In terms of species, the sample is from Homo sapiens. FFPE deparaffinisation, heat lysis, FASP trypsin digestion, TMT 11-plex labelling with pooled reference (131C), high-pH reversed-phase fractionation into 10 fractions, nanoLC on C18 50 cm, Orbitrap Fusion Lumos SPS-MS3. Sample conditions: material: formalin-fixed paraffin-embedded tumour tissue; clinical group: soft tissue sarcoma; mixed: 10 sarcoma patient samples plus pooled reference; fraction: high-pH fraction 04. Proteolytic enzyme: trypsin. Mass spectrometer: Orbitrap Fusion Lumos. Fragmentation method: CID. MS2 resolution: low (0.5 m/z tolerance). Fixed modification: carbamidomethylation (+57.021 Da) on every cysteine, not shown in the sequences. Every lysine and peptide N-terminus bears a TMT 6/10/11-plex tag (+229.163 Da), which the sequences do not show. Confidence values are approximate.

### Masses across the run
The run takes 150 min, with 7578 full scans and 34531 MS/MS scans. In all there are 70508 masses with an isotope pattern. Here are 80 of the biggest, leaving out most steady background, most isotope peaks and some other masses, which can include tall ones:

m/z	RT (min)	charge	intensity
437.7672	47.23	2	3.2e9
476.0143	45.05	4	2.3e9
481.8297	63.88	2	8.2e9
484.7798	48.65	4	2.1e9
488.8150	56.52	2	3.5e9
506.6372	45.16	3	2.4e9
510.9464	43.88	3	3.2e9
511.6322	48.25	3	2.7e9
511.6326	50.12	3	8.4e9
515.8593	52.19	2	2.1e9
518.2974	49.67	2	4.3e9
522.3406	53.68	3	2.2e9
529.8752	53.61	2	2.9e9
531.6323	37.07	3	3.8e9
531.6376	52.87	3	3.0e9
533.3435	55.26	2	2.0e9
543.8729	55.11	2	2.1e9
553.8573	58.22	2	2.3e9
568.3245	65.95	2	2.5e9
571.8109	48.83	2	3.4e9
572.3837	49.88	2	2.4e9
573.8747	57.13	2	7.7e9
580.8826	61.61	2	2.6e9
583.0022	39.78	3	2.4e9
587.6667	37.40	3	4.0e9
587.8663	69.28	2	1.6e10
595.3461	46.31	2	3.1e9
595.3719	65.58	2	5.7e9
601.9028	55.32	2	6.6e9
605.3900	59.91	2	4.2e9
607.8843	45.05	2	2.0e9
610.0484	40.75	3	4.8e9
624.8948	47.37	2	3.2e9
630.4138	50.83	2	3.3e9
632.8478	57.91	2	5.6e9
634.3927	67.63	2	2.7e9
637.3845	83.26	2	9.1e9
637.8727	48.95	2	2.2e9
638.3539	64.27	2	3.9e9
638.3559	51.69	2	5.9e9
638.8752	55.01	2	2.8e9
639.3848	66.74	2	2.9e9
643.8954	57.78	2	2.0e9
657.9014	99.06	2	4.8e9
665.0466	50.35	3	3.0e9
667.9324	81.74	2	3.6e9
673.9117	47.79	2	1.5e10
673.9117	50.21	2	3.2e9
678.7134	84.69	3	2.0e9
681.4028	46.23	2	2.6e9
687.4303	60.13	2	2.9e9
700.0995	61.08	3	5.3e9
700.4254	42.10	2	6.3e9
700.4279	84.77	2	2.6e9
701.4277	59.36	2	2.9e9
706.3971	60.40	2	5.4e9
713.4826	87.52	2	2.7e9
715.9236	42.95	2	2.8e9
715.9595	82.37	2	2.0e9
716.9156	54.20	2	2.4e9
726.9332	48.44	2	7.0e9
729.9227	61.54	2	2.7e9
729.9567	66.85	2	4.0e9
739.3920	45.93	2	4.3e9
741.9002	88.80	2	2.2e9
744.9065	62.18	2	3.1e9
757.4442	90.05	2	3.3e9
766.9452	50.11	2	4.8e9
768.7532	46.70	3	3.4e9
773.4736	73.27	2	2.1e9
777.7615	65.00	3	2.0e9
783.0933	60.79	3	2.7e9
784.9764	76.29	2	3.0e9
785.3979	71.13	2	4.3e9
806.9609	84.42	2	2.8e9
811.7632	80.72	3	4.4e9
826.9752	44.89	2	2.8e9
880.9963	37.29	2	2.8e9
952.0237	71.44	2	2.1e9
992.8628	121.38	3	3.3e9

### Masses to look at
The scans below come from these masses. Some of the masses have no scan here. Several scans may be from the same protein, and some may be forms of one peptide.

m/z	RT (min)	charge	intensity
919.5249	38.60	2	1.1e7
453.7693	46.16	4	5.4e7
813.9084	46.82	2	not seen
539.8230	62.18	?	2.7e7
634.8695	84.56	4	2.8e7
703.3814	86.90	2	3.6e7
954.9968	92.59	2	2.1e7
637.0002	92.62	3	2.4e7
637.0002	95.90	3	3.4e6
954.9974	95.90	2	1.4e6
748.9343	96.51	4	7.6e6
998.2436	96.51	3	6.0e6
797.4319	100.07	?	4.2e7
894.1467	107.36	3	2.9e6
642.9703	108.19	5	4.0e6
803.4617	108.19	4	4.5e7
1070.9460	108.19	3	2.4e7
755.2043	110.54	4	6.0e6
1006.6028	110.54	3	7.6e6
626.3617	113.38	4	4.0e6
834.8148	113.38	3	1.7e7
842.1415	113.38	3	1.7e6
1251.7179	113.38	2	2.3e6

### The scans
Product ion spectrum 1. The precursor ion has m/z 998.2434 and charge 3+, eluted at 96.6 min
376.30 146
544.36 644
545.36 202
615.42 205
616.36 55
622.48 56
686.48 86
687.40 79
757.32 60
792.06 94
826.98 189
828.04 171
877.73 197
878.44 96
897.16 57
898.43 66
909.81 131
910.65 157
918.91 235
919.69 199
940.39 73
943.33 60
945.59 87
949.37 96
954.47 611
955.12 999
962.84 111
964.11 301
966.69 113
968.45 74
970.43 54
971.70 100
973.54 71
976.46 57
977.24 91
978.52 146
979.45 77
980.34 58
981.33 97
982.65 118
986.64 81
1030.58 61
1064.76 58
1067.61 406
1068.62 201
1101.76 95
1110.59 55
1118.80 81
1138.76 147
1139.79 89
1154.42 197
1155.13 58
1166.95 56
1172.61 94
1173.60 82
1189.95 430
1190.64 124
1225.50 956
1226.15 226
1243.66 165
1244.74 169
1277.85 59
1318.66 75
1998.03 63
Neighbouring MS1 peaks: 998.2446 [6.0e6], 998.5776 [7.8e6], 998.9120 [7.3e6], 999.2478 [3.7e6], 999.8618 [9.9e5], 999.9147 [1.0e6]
Best match: LADPSAFVAAAPVAAATTAAPAAAAAPAK
Match confidence: high, 90%
From: Large ribosomal subunit protein uL10 (RPLP0, P05388)
Fragment annotation: {"376.30": "y1", "544.36": "y3", "545.36": "y3 isotope", "615.42": "y4", "616.36": "y4 isotope", "622.48": "b11^2", "686.48": "y5", "757.32": "y6", "826.98": "y17^2 or b16^2", "877.73": "b17^2", "918.91": "b18-18^2", "954.47": "b19-18^2", "978.52": "y9-18", "979.45": "y9-18 isotope", "1030.58": "b8", "1067.61": "y10", "1068.62": "y10 isotope", "1118.80": "b23^2", "1138.76": "y11", "1139.79": "y11 isotope", "1154.42": "b24^2", "1172.61": "b10", "1173.60": "b10 isotope", "1189.95": "b25^2", "1225.50": "b26^2", "1243.66": "b11"}

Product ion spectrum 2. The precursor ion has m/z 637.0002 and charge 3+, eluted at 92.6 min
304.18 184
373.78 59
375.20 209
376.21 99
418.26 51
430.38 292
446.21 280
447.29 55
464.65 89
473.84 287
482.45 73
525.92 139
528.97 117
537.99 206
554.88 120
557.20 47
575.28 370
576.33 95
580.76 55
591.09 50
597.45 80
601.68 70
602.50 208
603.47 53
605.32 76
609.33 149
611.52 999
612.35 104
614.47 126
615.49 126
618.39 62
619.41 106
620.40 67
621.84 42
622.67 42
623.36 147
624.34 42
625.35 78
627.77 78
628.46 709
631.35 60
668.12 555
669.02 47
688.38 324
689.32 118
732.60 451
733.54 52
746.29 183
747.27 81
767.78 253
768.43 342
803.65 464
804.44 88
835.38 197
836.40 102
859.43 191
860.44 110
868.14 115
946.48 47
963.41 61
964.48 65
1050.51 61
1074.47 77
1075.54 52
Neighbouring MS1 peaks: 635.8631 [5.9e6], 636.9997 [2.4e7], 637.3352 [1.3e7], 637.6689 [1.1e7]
Best match: QMEQISQFLQ(deam)AAER
Match confidence: very high, 99%
From: Transgelin-2 (TAGLN2, P37802)
Fragment annotation: {"304.18": "y2", "375.20": "y3", "418.26": "y7^2", "430.38": "b5^2", "446.21": "y4", "447.29": "y4 isotope", "482.45": "y8^2", "525.92": "y9^2", "528.97": "b7-18^2", "537.99": "b7^2", "557.20": "y5-18", "575.28": "y5", "576.33": "y5 isotope", "602.50": "b8-18^2", "611.52": "b8^2", "618.39": "b3", "668.12": "b9^2", "688.38": "y6", "689.32": "y6 isotope", "732.60": "b10^2", "746.29": "b4", "747.27": "b4 isotope", "803.65": "b12^2", "835.38": "y7", "836.40": "y7 isotope", "859.43": "b5", "860.44": "b5 isotope", "868.14": "b13^2", "946.48": "b6", "963.41": "y8", "1050.51": "y9", "1074.47": "b7", "1075.54": "b7 isotope"}

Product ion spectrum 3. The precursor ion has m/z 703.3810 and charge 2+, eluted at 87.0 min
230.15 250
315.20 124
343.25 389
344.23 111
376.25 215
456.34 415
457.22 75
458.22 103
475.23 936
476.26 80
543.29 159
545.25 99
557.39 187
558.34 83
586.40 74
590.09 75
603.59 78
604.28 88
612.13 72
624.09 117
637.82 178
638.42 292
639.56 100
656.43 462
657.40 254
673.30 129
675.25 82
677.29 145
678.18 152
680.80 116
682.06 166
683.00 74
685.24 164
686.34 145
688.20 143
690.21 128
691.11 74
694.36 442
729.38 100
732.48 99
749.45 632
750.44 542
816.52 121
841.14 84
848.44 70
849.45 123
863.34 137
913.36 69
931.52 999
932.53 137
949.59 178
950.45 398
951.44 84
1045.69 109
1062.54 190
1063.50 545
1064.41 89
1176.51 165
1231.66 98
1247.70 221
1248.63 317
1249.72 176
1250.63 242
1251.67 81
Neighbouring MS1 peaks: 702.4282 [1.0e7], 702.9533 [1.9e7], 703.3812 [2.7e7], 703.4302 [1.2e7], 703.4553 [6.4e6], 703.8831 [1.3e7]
Best match: LLSWSDNWR
Match confidence: very high, 99%
From: 5'(3')-deoxyribonucleotidase, cytosolic type (NT5C, Q8TCD5)
Fragment annotation: {"315.20": "a1", "343.25": "b1", "456.34": "b2", "458.22": "y3-17", "475.23": "y3", "476.26": "y3 isotope", "543.29": "b3", "677.29": "y5", "694.36": "parent-18^2", "729.38": "b4", "816.52": "b5", "863.34": "y6", "913.36": "b6-18", "931.52": "b6", "932.53": "b6 isotope", "950.45": "y7", "951.44": "y7 isotope", "1045.69": "b7", "1063.50": "y8", "1064.41": "y8 isotope", "1231.66": "b8"}

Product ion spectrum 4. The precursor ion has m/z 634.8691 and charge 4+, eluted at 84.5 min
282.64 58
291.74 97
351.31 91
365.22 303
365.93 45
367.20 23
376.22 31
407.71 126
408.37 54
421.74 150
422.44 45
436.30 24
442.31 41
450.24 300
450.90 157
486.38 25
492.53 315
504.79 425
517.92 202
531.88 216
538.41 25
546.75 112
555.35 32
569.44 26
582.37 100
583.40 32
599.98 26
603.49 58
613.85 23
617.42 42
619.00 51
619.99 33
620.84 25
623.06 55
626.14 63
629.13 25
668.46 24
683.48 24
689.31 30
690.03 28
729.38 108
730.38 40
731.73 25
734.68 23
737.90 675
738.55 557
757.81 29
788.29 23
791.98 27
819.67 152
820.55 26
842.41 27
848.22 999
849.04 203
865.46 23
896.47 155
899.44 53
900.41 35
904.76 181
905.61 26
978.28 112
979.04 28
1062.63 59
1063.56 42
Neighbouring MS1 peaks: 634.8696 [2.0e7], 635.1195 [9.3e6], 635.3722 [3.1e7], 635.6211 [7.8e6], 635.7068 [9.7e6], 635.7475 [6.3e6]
Best match: HSQFIGYPITLFVE(me)KER
Match confidence: low, 40%
Runners-up: HSQFIGYPITLFVEKE(me)R - low, 40%; something else - very low, 20%
From: Heat shock protein HSP 90-alpha (HSP90AA1, P07900), if the peptide is right
Fragment annotation under the best match: {"291.74": "b3^2", "365.22": "b4^2", "367.20": "b1", "421.74": "b5^2", "436.30": "b2-18", "450.24": "b6^2", "492.53": "y10^3", "531.88": "b7^2", "546.75": "y11^3", "582.37": "b3", "583.40": "b3 isotope", "729.38": "b4", "730.38": "b4 isotope", "737.90": "y10^2", "819.67": "y11^2", "842.41": "b5", "848.22": "y12^2", "899.44": "b6", "900.41": "b6 isotope", "904.76": "y13^2", "978.28": "y14^2", "1062.63": "b7", "1063.56": "b7 isotope"}

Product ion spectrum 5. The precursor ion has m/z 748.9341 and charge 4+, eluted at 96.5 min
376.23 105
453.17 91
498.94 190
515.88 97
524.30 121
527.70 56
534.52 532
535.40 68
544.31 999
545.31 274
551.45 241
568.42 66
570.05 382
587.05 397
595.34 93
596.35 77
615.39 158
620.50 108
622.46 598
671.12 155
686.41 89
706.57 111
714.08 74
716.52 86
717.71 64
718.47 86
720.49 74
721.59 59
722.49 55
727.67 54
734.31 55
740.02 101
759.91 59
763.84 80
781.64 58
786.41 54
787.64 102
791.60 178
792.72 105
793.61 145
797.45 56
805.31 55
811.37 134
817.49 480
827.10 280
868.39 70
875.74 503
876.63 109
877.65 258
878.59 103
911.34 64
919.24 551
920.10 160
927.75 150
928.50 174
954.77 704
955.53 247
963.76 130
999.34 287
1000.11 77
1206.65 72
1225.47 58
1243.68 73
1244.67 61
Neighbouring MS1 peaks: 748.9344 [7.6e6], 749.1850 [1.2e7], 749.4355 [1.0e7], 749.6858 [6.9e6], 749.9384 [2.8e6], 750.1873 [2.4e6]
Same neutral mass as scan 1, in a different charge state and at about the same time. Recurring here: that scan's b11, b11^2, b17^2, y1, y3, y4 and y5.
Best match: LADPSAFVAAAPVAAATTAAPAAAAAPAK
Match confidence: high, 90%
From: Large ribosomal subunit protein uL10 (RPLP0, P05388)
Fragment annotation: {"376.23": "y1", "498.94": "y9^2", "534.52": "y10^2", "544.31": "y3", "545.31": "y3 isotope", "570.05": "y11^2", "587.05": "b10^2", "615.39": "y4", "620.50": "y12^2", "622.46": "b11^2", "671.12": "y13^2 or b12^2", "686.41": "y5", "706.57": "y14^2", "791.60": "b15^2", "827.10": "y17^2 or b16^2", "875.74": "y18^2", "877.65": "b17^2", "911.34": "y19^2", "919.24": "b18-18^2", "928.50": "b18^2", "954.77": "b19-18^2", "963.76": "b19^2", "999.34": "b20^2", "1243.68": "b11", "1244.67": "b11 isotope"}

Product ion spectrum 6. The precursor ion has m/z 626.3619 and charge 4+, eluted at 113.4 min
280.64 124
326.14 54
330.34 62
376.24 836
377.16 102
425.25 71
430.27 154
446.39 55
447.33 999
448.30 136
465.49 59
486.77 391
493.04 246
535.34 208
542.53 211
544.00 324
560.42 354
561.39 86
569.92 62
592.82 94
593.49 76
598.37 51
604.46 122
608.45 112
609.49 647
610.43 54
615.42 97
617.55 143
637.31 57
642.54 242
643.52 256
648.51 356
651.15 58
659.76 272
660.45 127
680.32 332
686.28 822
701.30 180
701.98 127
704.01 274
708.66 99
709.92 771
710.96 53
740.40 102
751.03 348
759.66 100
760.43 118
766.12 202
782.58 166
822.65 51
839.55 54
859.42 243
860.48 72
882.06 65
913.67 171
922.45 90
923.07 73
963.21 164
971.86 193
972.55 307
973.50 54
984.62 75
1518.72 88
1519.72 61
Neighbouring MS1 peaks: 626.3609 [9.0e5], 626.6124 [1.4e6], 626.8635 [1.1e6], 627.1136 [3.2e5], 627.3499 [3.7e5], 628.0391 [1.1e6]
Best match: TWGADVINMTTVPEVVLAK
Match confidence: very high, 99%
From: S-methyl-5'-thioadenosine phosphorylase (MTAP, Q13126)
Fragment annotation: {"280.64": "y3^2", "330.34": "y4^2", "376.24": "y1", "377.16": "y1 isotope", "430.27": "y2-17 or b6^2", "447.33": "y2", "448.30": "y2 isotope", "486.77": "b7^2", "493.04": "y7^2", "542.53": "y8^2", "544.00": "b8^2", "560.42": "y3", "561.39": "y3 isotope", "592.82": "y9^2", "609.49": "b9^2", "642.54": "y4-17", "643.52": "y10^2", "659.76": "b10^2", "701.30": "b11-18^2", "751.03": "b12-18^2", "760.43": "b5", "766.12": "y12^2", "822.65": "y13^2", "859.42": "b6", "860.48": "b6 isotope", "913.67": "b15-18^2", "922.45": "b15^2", "963.21": "b16-18^2", "971.86": "b16^2", "972.55": "b7", "973.50": "b7 isotope", "984.62": "y7", "1518.72": "b12", "1519.72": "b12 isotope"}

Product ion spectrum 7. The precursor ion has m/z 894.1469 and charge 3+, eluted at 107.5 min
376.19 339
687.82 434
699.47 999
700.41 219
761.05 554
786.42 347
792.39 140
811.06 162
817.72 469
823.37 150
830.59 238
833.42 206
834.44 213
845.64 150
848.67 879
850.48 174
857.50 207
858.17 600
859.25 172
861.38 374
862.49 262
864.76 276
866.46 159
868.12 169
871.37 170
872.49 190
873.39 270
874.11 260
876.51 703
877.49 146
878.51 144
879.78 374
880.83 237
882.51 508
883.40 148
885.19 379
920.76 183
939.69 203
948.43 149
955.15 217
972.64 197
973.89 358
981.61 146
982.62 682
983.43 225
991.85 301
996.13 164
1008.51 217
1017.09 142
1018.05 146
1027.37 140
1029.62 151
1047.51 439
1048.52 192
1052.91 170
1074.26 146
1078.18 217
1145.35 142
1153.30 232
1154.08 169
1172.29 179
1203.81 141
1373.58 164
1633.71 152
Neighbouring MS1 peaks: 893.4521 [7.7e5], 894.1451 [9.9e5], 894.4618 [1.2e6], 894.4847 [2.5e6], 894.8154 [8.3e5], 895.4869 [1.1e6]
Best match: EMN(deam)DLPDTQVFICTSPLLK
Match confidence: low, 55%
Runners-up: EMNDLPDTQ(deam)VFICTSPLLK - very low, 30%; something else - very low, 15%
From: 5'(3')-deoxyribonucleotidase, cytosolic type (NT5C, Q8TCD5)
Fragment annotation under the best match: {"376.19": "y1", "687.82": "b10^2", "699.47": "y4", "700.41": "y4 isotope", "761.05": "b11^2", "786.42": "y5", "817.72": "b12^2", "833.42": "b5", "948.43": "b14^2", "982.62": "b15-18^2", "991.85": "b15^2", "1027.37": "b7-18", "1029.62": "y7-18 or y16-18^2", "1047.51": "y7", "1048.52": "y7 isotope", "1373.58": "b10", "1633.71": "b12"}

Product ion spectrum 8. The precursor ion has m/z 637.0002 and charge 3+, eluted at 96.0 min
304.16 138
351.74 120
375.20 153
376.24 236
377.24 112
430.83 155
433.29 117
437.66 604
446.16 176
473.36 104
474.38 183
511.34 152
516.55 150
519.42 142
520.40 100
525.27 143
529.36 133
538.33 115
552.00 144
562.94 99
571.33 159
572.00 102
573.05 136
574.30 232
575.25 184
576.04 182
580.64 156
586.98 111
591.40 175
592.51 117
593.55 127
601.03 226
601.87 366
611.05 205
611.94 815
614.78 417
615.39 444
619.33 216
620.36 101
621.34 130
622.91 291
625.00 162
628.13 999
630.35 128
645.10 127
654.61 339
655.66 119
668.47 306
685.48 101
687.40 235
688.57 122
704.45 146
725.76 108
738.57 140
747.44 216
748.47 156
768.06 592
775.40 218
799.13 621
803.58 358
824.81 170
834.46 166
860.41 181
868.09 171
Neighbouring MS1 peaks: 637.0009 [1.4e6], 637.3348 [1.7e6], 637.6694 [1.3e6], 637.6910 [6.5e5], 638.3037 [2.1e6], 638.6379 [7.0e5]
The same precursor as scan 2, but 3 min later. A modification may sit on another residue here, which would move the fragments between the two sites. Shared peaks include scan 2's b7^2, b8^2, b9^2, b12^2, b13^2, y2, y3 and y4.
Best match: Q(deam)MEQISQFLQAAER
Match confidence: high, 90%
Runners-up: QMEQ(deam)ISQFLQAAER - very low, 5%
From: Transgelin-2 (TAGLN2, P37802)
Fragment annotation under the best match: {"304.16": "y2", "375.20": "y3", "446.16": "y4", "525.27": "y9^2", "538.33": "b7^2", "574.30": "y5", "611.94": "b8^2", "619.33": "b3", "620.36": "b3 isotope", "668.47": "b9^2", "687.40": "y6", "688.57": "y6 isotope", "747.44": "b4", "768.06": "b11^2", "803.58": "b12^2", "834.46": "y7", "860.41": "b5", "868.09": "b13^2"}

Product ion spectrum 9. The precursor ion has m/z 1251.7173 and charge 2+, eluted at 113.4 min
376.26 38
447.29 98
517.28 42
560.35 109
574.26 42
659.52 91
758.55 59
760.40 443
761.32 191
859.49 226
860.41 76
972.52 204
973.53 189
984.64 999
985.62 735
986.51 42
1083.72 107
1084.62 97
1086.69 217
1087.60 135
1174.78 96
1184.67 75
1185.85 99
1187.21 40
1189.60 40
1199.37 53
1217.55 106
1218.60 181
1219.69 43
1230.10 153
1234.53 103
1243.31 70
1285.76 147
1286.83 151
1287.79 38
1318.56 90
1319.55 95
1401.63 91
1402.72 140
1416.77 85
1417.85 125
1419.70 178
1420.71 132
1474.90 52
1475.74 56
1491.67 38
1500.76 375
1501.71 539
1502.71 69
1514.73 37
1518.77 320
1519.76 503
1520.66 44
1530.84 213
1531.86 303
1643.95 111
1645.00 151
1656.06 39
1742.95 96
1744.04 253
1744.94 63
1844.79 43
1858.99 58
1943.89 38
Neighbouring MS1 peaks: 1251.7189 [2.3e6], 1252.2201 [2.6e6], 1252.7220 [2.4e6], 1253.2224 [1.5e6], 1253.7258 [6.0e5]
The same neutral mass as scan 6, in a different charge state and at about the same time. Recurring here: that scan's b5, b6, b7, b12, y1, y2, y3 and y7.
Best match: TWGADVINMTTVPEVVLAK
Match confidence: very high, 99%
From: S-methyl-5'-thioadenosine phosphorylase (MTAP, Q13126)
Fragment annotation: {"376.26": "y1", "447.29": "y2", "517.28": "b2", "560.35": "y3", "574.26": "b3", "659.52": "y4", "758.55": "y5", "760.40": "b5", "761.32": "b5 isotope", "859.49": "b6", "860.41": "b6 isotope", "972.52": "b7", "984.64": "y7", "985.62": "y7 isotope", "1083.72": "y8", "1086.69": "b8 or y18^2", "1184.67": "y9", "1189.60": "a9", "1217.55": "b9", "1285.76": "y10", "1318.56": "b10", "1401.63": "b11-18", "1402.72": "b11-17", "1416.77": "y11", "1419.70": "b11", "1420.71": "b11 isotope", "1500.76": "b12-18", "1501.71": "b12-17", "1502.71": "b12-17 isotope", "1518.77": "b12", "1530.84": "y12", "1643.95": "y13", "1742.95": "y14"}

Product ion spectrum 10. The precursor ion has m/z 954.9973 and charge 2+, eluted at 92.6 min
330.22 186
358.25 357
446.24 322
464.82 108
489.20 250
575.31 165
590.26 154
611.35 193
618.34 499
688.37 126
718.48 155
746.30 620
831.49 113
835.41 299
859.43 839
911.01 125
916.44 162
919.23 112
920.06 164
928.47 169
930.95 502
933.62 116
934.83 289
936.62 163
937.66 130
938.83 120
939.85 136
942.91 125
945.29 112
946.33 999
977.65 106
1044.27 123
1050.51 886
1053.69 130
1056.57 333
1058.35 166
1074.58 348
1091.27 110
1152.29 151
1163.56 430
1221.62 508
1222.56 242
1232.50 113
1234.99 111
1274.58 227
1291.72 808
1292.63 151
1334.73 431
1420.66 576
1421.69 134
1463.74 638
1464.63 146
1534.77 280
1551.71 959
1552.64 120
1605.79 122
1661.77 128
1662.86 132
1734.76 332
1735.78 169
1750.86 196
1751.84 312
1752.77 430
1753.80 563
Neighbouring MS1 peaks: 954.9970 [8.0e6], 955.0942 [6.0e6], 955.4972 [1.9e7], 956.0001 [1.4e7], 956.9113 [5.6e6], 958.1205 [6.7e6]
The same neutral mass as scan 2, at another charge and at about the same time. Recurring here: that scan's b4, b5, b7, y4, y5, y6, y7 and y9.
Best match: QMEQISQFLQ(deam)AAER
Match confidence: very high, 99%
From: Transgelin-2 (TAGLN2, P37802)
Fragment annotation: {"330.22": "a1", "358.25": "b1", "446.24": "y4", "489.20": "b2", "575.31": "y5", "590.26": "a3", "618.34": "b3", "688.37": "y6", "746.30": "b4", "831.49": "a5", "835.41": "y7", "859.43": "b5", "928.47": "b6-18", "1050.51": "y9", "1056.57": "b7-18", "1074.58": "b7", "1163.56": "y10", "1221.62": "b8", "1222.56": "b8 isotope", "1274.58": "y11-17", "1291.72": "y11", "1292.63": "y11 isotope", "1334.73": "b9", "1420.66": "y12", "1421.69": "y12 isotope", "1463.74": "b10", "1464.63": "b10 isotope", "1534.77": "b11", "1551.71": "y13", "1552.64": "y13 isotope", "1605.79": "b12", "1734.76": "b13", "1735.78": "b13 isotope"}

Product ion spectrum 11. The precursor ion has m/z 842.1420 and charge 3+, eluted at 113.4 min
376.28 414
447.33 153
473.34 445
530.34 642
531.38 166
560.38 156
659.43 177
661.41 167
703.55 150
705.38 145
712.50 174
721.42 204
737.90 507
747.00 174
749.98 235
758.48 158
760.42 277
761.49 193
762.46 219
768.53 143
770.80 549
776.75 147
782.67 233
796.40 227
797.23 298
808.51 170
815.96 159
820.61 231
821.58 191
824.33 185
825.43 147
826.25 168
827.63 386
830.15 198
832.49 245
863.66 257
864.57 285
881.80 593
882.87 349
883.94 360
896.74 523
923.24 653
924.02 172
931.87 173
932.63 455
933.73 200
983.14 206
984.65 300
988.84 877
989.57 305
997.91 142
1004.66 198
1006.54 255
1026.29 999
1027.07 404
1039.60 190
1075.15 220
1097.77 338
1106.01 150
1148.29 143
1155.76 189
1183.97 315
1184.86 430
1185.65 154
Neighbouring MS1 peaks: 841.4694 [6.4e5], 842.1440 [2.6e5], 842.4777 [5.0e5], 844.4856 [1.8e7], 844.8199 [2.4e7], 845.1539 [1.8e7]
Relative to scan 9, the neutral mass is about 21.98 Da heavier. Shared peaks include that scan's b5, y1, y2, y3, y4 and y5. Moved by the same mass: that scan's y7 to 1006.54.
Best match: TWGADVINMTTVPEVVLAK + a sodium ion in place of a proton (+21.982 Da) (site open)
Match confidence: high, 90%
From: S-methyl-5'-thioadenosine phosphorylase (MTAP, Q13126)
Fragment annotation: {"376.28": "y1", "447.33": "y2", "560.38": "y3", "659.43": "y4", "758.48": "y5", "760.42": "b5", "808.51": "b13^2", "883.94": "b14^2", "983.14": "b16^2", "1004.66": "y17^2", "1006.54": "y7", "1039.60": "b17^2", "1075.15": "b18^2", "1097.77": "y18^2"}

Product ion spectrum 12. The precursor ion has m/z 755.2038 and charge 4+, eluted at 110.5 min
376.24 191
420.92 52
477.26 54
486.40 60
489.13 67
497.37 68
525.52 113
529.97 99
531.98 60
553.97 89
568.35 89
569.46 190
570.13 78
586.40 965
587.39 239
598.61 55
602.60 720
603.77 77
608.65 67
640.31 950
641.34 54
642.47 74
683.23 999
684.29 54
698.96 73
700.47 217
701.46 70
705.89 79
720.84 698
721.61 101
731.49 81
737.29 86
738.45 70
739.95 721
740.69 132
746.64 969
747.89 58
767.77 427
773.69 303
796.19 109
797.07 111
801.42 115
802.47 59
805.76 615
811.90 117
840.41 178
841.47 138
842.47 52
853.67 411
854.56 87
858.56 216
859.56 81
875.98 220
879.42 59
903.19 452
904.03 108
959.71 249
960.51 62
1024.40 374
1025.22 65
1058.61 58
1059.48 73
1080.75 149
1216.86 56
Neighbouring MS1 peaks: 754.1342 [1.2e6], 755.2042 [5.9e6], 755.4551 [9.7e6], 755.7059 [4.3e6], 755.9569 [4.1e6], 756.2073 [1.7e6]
Best match: KVTFN(deam)GLNQMIVIELGTNPLK
Match confidence: high, 90%
From: Decorin (DCN, P07585)
Fragment annotation: {"376.24": "y1", "486.40": "y7^2", "525.52": "b5^2", "553.97": "b6^2", "568.35": "y3-18", "569.46": "y3-17", "586.40": "y3", "700.47": "y4", "701.46": "y4 isotope", "731.49": "b9^2", "797.07": "b10^2", "801.42": "y5", "802.47": "y5 isotope", "840.41": "y6-18", "853.67": "b11^2", "858.56": "y6", "859.56": "y6 isotope", "903.19": "b12^2", "959.71": "b13^2", "1024.40": "b14^2", "1080.75": "b15^2"}

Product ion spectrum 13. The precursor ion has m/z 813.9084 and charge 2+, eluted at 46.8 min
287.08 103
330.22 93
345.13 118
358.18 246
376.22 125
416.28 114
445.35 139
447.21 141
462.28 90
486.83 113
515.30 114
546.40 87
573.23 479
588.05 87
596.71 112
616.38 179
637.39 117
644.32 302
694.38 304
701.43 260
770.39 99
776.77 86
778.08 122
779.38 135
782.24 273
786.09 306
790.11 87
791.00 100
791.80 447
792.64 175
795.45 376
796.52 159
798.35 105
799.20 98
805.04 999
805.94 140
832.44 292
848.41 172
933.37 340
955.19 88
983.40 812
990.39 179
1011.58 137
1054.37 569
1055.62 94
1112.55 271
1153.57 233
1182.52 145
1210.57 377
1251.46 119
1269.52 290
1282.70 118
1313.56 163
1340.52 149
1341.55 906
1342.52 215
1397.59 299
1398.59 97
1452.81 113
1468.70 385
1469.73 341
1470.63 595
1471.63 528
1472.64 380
Best match: GASQAGMTGYGMPR(me)
Match confidence: high, 85%
Runners-up: something else - very low, 15%
From: Transgelin-2 (TAGLN2, P37802) (or a close relative)
Fragment annotation: {"287.08": "b1", "330.22": "a2", "358.18": "b2", "445.35": "b3", "573.23": "b4", "616.38": "a5", "637.39": "y5", "644.32": "b5", "694.38": "y6", "701.43": "b6", "795.45": "y7", "796.52": "y7 isotope", "805.04": "parent-18^2", "832.44": "b7", "933.37": "b8", "983.40": "y9", "990.39": "b9", "1054.37": "y10", "1153.57": "b10", "1182.52": "y11", "1210.57": "b11", "1251.46": "y12-18", "1269.52": "y12", "1340.52": "y13", "1341.55": "b12", "1342.52": "b12 isotope"}

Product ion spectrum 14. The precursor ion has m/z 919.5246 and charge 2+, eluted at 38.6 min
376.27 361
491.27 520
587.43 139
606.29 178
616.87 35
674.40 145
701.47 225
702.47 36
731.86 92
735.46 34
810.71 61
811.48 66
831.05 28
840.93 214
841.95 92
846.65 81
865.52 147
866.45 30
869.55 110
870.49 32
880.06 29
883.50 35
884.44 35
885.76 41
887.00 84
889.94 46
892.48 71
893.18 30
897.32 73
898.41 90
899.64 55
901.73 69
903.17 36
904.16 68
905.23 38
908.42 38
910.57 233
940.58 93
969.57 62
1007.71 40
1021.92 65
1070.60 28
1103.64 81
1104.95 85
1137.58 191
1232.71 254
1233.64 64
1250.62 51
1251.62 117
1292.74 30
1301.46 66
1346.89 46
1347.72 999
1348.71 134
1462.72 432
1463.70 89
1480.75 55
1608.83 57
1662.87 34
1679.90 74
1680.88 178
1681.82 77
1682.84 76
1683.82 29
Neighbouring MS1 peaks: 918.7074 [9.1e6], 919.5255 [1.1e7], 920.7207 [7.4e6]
Best match: KNPAAYEN(deam)DK
Match confidence: very high, 99%
From: Cytochrome b-c1 complex subunit 8 (UQCRQ, O14949)
Fragment annotation: {"376.27": "y1", "491.27": "y2", "587.43": "b1", "606.29": "y3", "616.87": "b7^2", "674.40": "b8^2", "701.47": "b2", "702.47": "b2 isotope", "731.86": "b9^2", "735.46": "y4", "869.55": "b4", "870.49": "b4 isotope", "898.41": "y5", "910.57": "parent-18^2", "940.58": "b5", "969.57": "y6", "1103.64": "b6", "1137.58": "y8", "1232.71": "b7", "1251.62": "y9", "1347.72": "b8", "1348.71": "b8 isotope", "1462.72": "b9", "1463.70": "b9 isotope"}

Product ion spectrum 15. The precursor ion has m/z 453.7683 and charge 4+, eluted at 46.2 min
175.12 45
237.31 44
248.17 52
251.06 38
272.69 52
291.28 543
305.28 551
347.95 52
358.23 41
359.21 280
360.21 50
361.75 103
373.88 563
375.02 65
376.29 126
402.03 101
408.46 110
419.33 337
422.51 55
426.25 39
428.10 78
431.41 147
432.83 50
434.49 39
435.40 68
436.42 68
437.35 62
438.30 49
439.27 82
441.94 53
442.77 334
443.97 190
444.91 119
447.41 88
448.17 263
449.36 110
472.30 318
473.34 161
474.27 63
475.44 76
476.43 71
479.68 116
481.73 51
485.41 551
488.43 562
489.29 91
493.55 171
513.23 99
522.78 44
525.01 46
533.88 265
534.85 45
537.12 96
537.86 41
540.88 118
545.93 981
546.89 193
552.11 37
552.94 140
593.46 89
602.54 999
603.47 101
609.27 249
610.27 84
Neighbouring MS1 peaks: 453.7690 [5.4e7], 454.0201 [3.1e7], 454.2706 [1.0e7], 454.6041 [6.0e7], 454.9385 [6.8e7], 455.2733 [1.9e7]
Best match: ELHLDNN(deam)KLTR
Match confidence: high, 90%
Runners-up: ELHLDN(deam)NKLTR - very low, 5%
From: Decorin (DCN, P07585)
Fragment annotation under the best match: {"175.12": "y1", "305.28": "b3^2", "359.21": "b1", "360.21": "b1 isotope", "361.75": "b4^2", "373.88": "y4^2", "419.33": "b5^2", "431.41": "y5^2", "472.30": "b2", "485.41": "y10^3", "488.43": "y6^2", "533.88": "b7^2", "545.93": "y7^2", "602.54": "y8^2", "609.27": "b3", "610.27": "b3 isotope"}

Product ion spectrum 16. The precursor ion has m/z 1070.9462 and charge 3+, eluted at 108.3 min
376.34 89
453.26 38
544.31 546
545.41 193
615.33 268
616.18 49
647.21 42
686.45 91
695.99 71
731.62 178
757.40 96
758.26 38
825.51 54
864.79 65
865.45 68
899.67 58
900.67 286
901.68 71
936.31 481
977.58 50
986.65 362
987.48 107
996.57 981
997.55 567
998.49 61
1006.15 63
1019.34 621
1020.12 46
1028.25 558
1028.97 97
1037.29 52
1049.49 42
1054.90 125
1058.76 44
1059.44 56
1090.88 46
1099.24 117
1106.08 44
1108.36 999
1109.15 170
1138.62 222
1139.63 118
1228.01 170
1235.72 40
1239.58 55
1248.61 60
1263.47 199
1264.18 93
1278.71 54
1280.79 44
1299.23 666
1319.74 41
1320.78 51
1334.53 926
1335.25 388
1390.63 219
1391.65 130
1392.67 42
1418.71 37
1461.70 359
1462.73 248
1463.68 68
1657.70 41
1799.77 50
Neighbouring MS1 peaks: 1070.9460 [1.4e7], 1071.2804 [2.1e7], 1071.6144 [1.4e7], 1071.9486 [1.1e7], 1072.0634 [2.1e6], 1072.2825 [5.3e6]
Relative to scan 1, the neutral mass is about 218.11 Da heavier. The peaks in common include scan 1's y1, y3, y4, y5, y6 and y11. Shifted by that mass, divided by the ion's charge: that scan's b8 to 1248.61 (b10 here), b10 to 1390.63 (b12 here), b11 to 1461.70 (b13 here), b11^2 to 731.62 (b13^2 here), b17^2 to 986.65 (b19^2 here).
Best match: AFLADPSAFVAAAPVAAATTAAPAAAAAPAK
Match confidence: very high, 99%
From: Large ribosomal subunit protein uL10 (RPLP0, P05388)
Fragment annotation: {"376.34": "y1", "544.31": "y3", "545.41": "y3 isotope", "615.33": "y4", "616.18": "y4 isotope", "686.45": "y5", "731.62": "b13^2", "757.40": "y6", "758.26": "y6 isotope", "865.45": "b16^2", "900.67": "b17^2", "936.31": "b18^2", "977.58": "b19-18^2", "986.65": "b19^2", "996.57": "y9", "997.55": "y9 isotope", "1028.25": "b20-18^2", "1037.29": "b20^2", "1049.49": "y10-18", "1099.24": "b22-18^2", "1108.36": "b22^2", "1138.62": "y11", "1139.63": "y11 isotope", "1228.01": "b25^2", "1239.58": "y12", "1248.61": "b10", "1263.47": "b26^2", "1319.74": "b11", "1334.53": "b28^2", "1390.63": "b12", "1391.65": "b12 isotope", "1418.71": "b30^2", "1461.70": "b13", "1462.73": "b13 isotope"}

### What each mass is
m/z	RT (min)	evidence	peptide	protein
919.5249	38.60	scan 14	KNPAAYEN(deam)DK	UQCRQ
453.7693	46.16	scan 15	ELHLDNN(deam)KLTR (site uncertain)	DCN
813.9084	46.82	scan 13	GASQAGMTGYGMPR(me)	TAGLN2 (or a close relative)
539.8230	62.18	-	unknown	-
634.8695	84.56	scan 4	HSQFIGYPITLFVE(me)KER (only a guess)	HSP90AA1, if the peptide is right
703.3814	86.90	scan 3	LLSWSDNWR	NT5C
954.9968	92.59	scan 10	QMEQISQFLQ(deam)AAER	TAGLN2
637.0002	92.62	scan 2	QMEQISQFLQ(deam)AAER	TAGLN2
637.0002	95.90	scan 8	Q(deam)MEQISQFLQAAER (site uncertain)	TAGLN2
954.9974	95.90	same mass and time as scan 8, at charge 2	Q(deam)MEQISQFLQAAER (site uncertain)	TAGLN2
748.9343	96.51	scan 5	LADPSAFVAAAPVAAATTAAPAAAAAPAK	RPLP0
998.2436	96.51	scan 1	LADPSAFVAAAPVAAATTAAPAAAAAPAK	RPLP0
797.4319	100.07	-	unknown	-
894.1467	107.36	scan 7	EMN(deam)DLPDTQVFICTSPLLK (site uncertain)	NT5C
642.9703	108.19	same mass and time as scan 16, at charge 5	AFLADPSAFVAAAPVAAATTAAPAAAAAPAK	RPLP0
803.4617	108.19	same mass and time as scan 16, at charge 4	AFLADPSAFVAAAPVAAATTAAPAAAAAPAK	RPLP0
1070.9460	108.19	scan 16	AFLADPSAFVAAAPVAAATTAAPAAAAAPAK	RPLP0
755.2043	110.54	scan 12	KVTFN(deam)GLNQMIVIELGTNPLK	DCN
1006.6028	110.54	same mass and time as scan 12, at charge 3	KVTFN(deam)GLNQMIVIELGTNPLK	DCN
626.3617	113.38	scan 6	TWGADVINMTTVPEVVLAK	MTAP
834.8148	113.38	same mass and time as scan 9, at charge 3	TWGADVINMTTVPEVVLAK	MTAP
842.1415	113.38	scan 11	TWGADVINMTTVPEVVLAK + a sodium ion in place of a proton (+21.982 Da) (site open)	MTAP
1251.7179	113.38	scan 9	TWGADVINMTTVPEVVLAK	MTAP

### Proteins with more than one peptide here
- Scans 1, 5 and 16: 2 peptides of Large ribosomal subunit protein uL10 (RPLP0, P05388). These scans cover residues 267-297 of its 317 residues.
- Scans 2, 8, 10 and 13: 2 peptides of Transgelin-2 (TAGLN2, P37802). These scans cover residues 89-102 and 183-196 of its 199 residues. 1 of the peptides could also come from a close relative.
- Scans 3 and 7: 2 peptides of 5'(3')-deoxyribonucleotidase, cytosolic type (NT5C, Q8TCD5). These scans cover residues 86-104 and 180-188 of its 201 residues.
- Scans 12 and 15: 2 peptides of Decorin (DCN, P07585). These scans cover residues 167-187 and 273-283 of its 359 residues.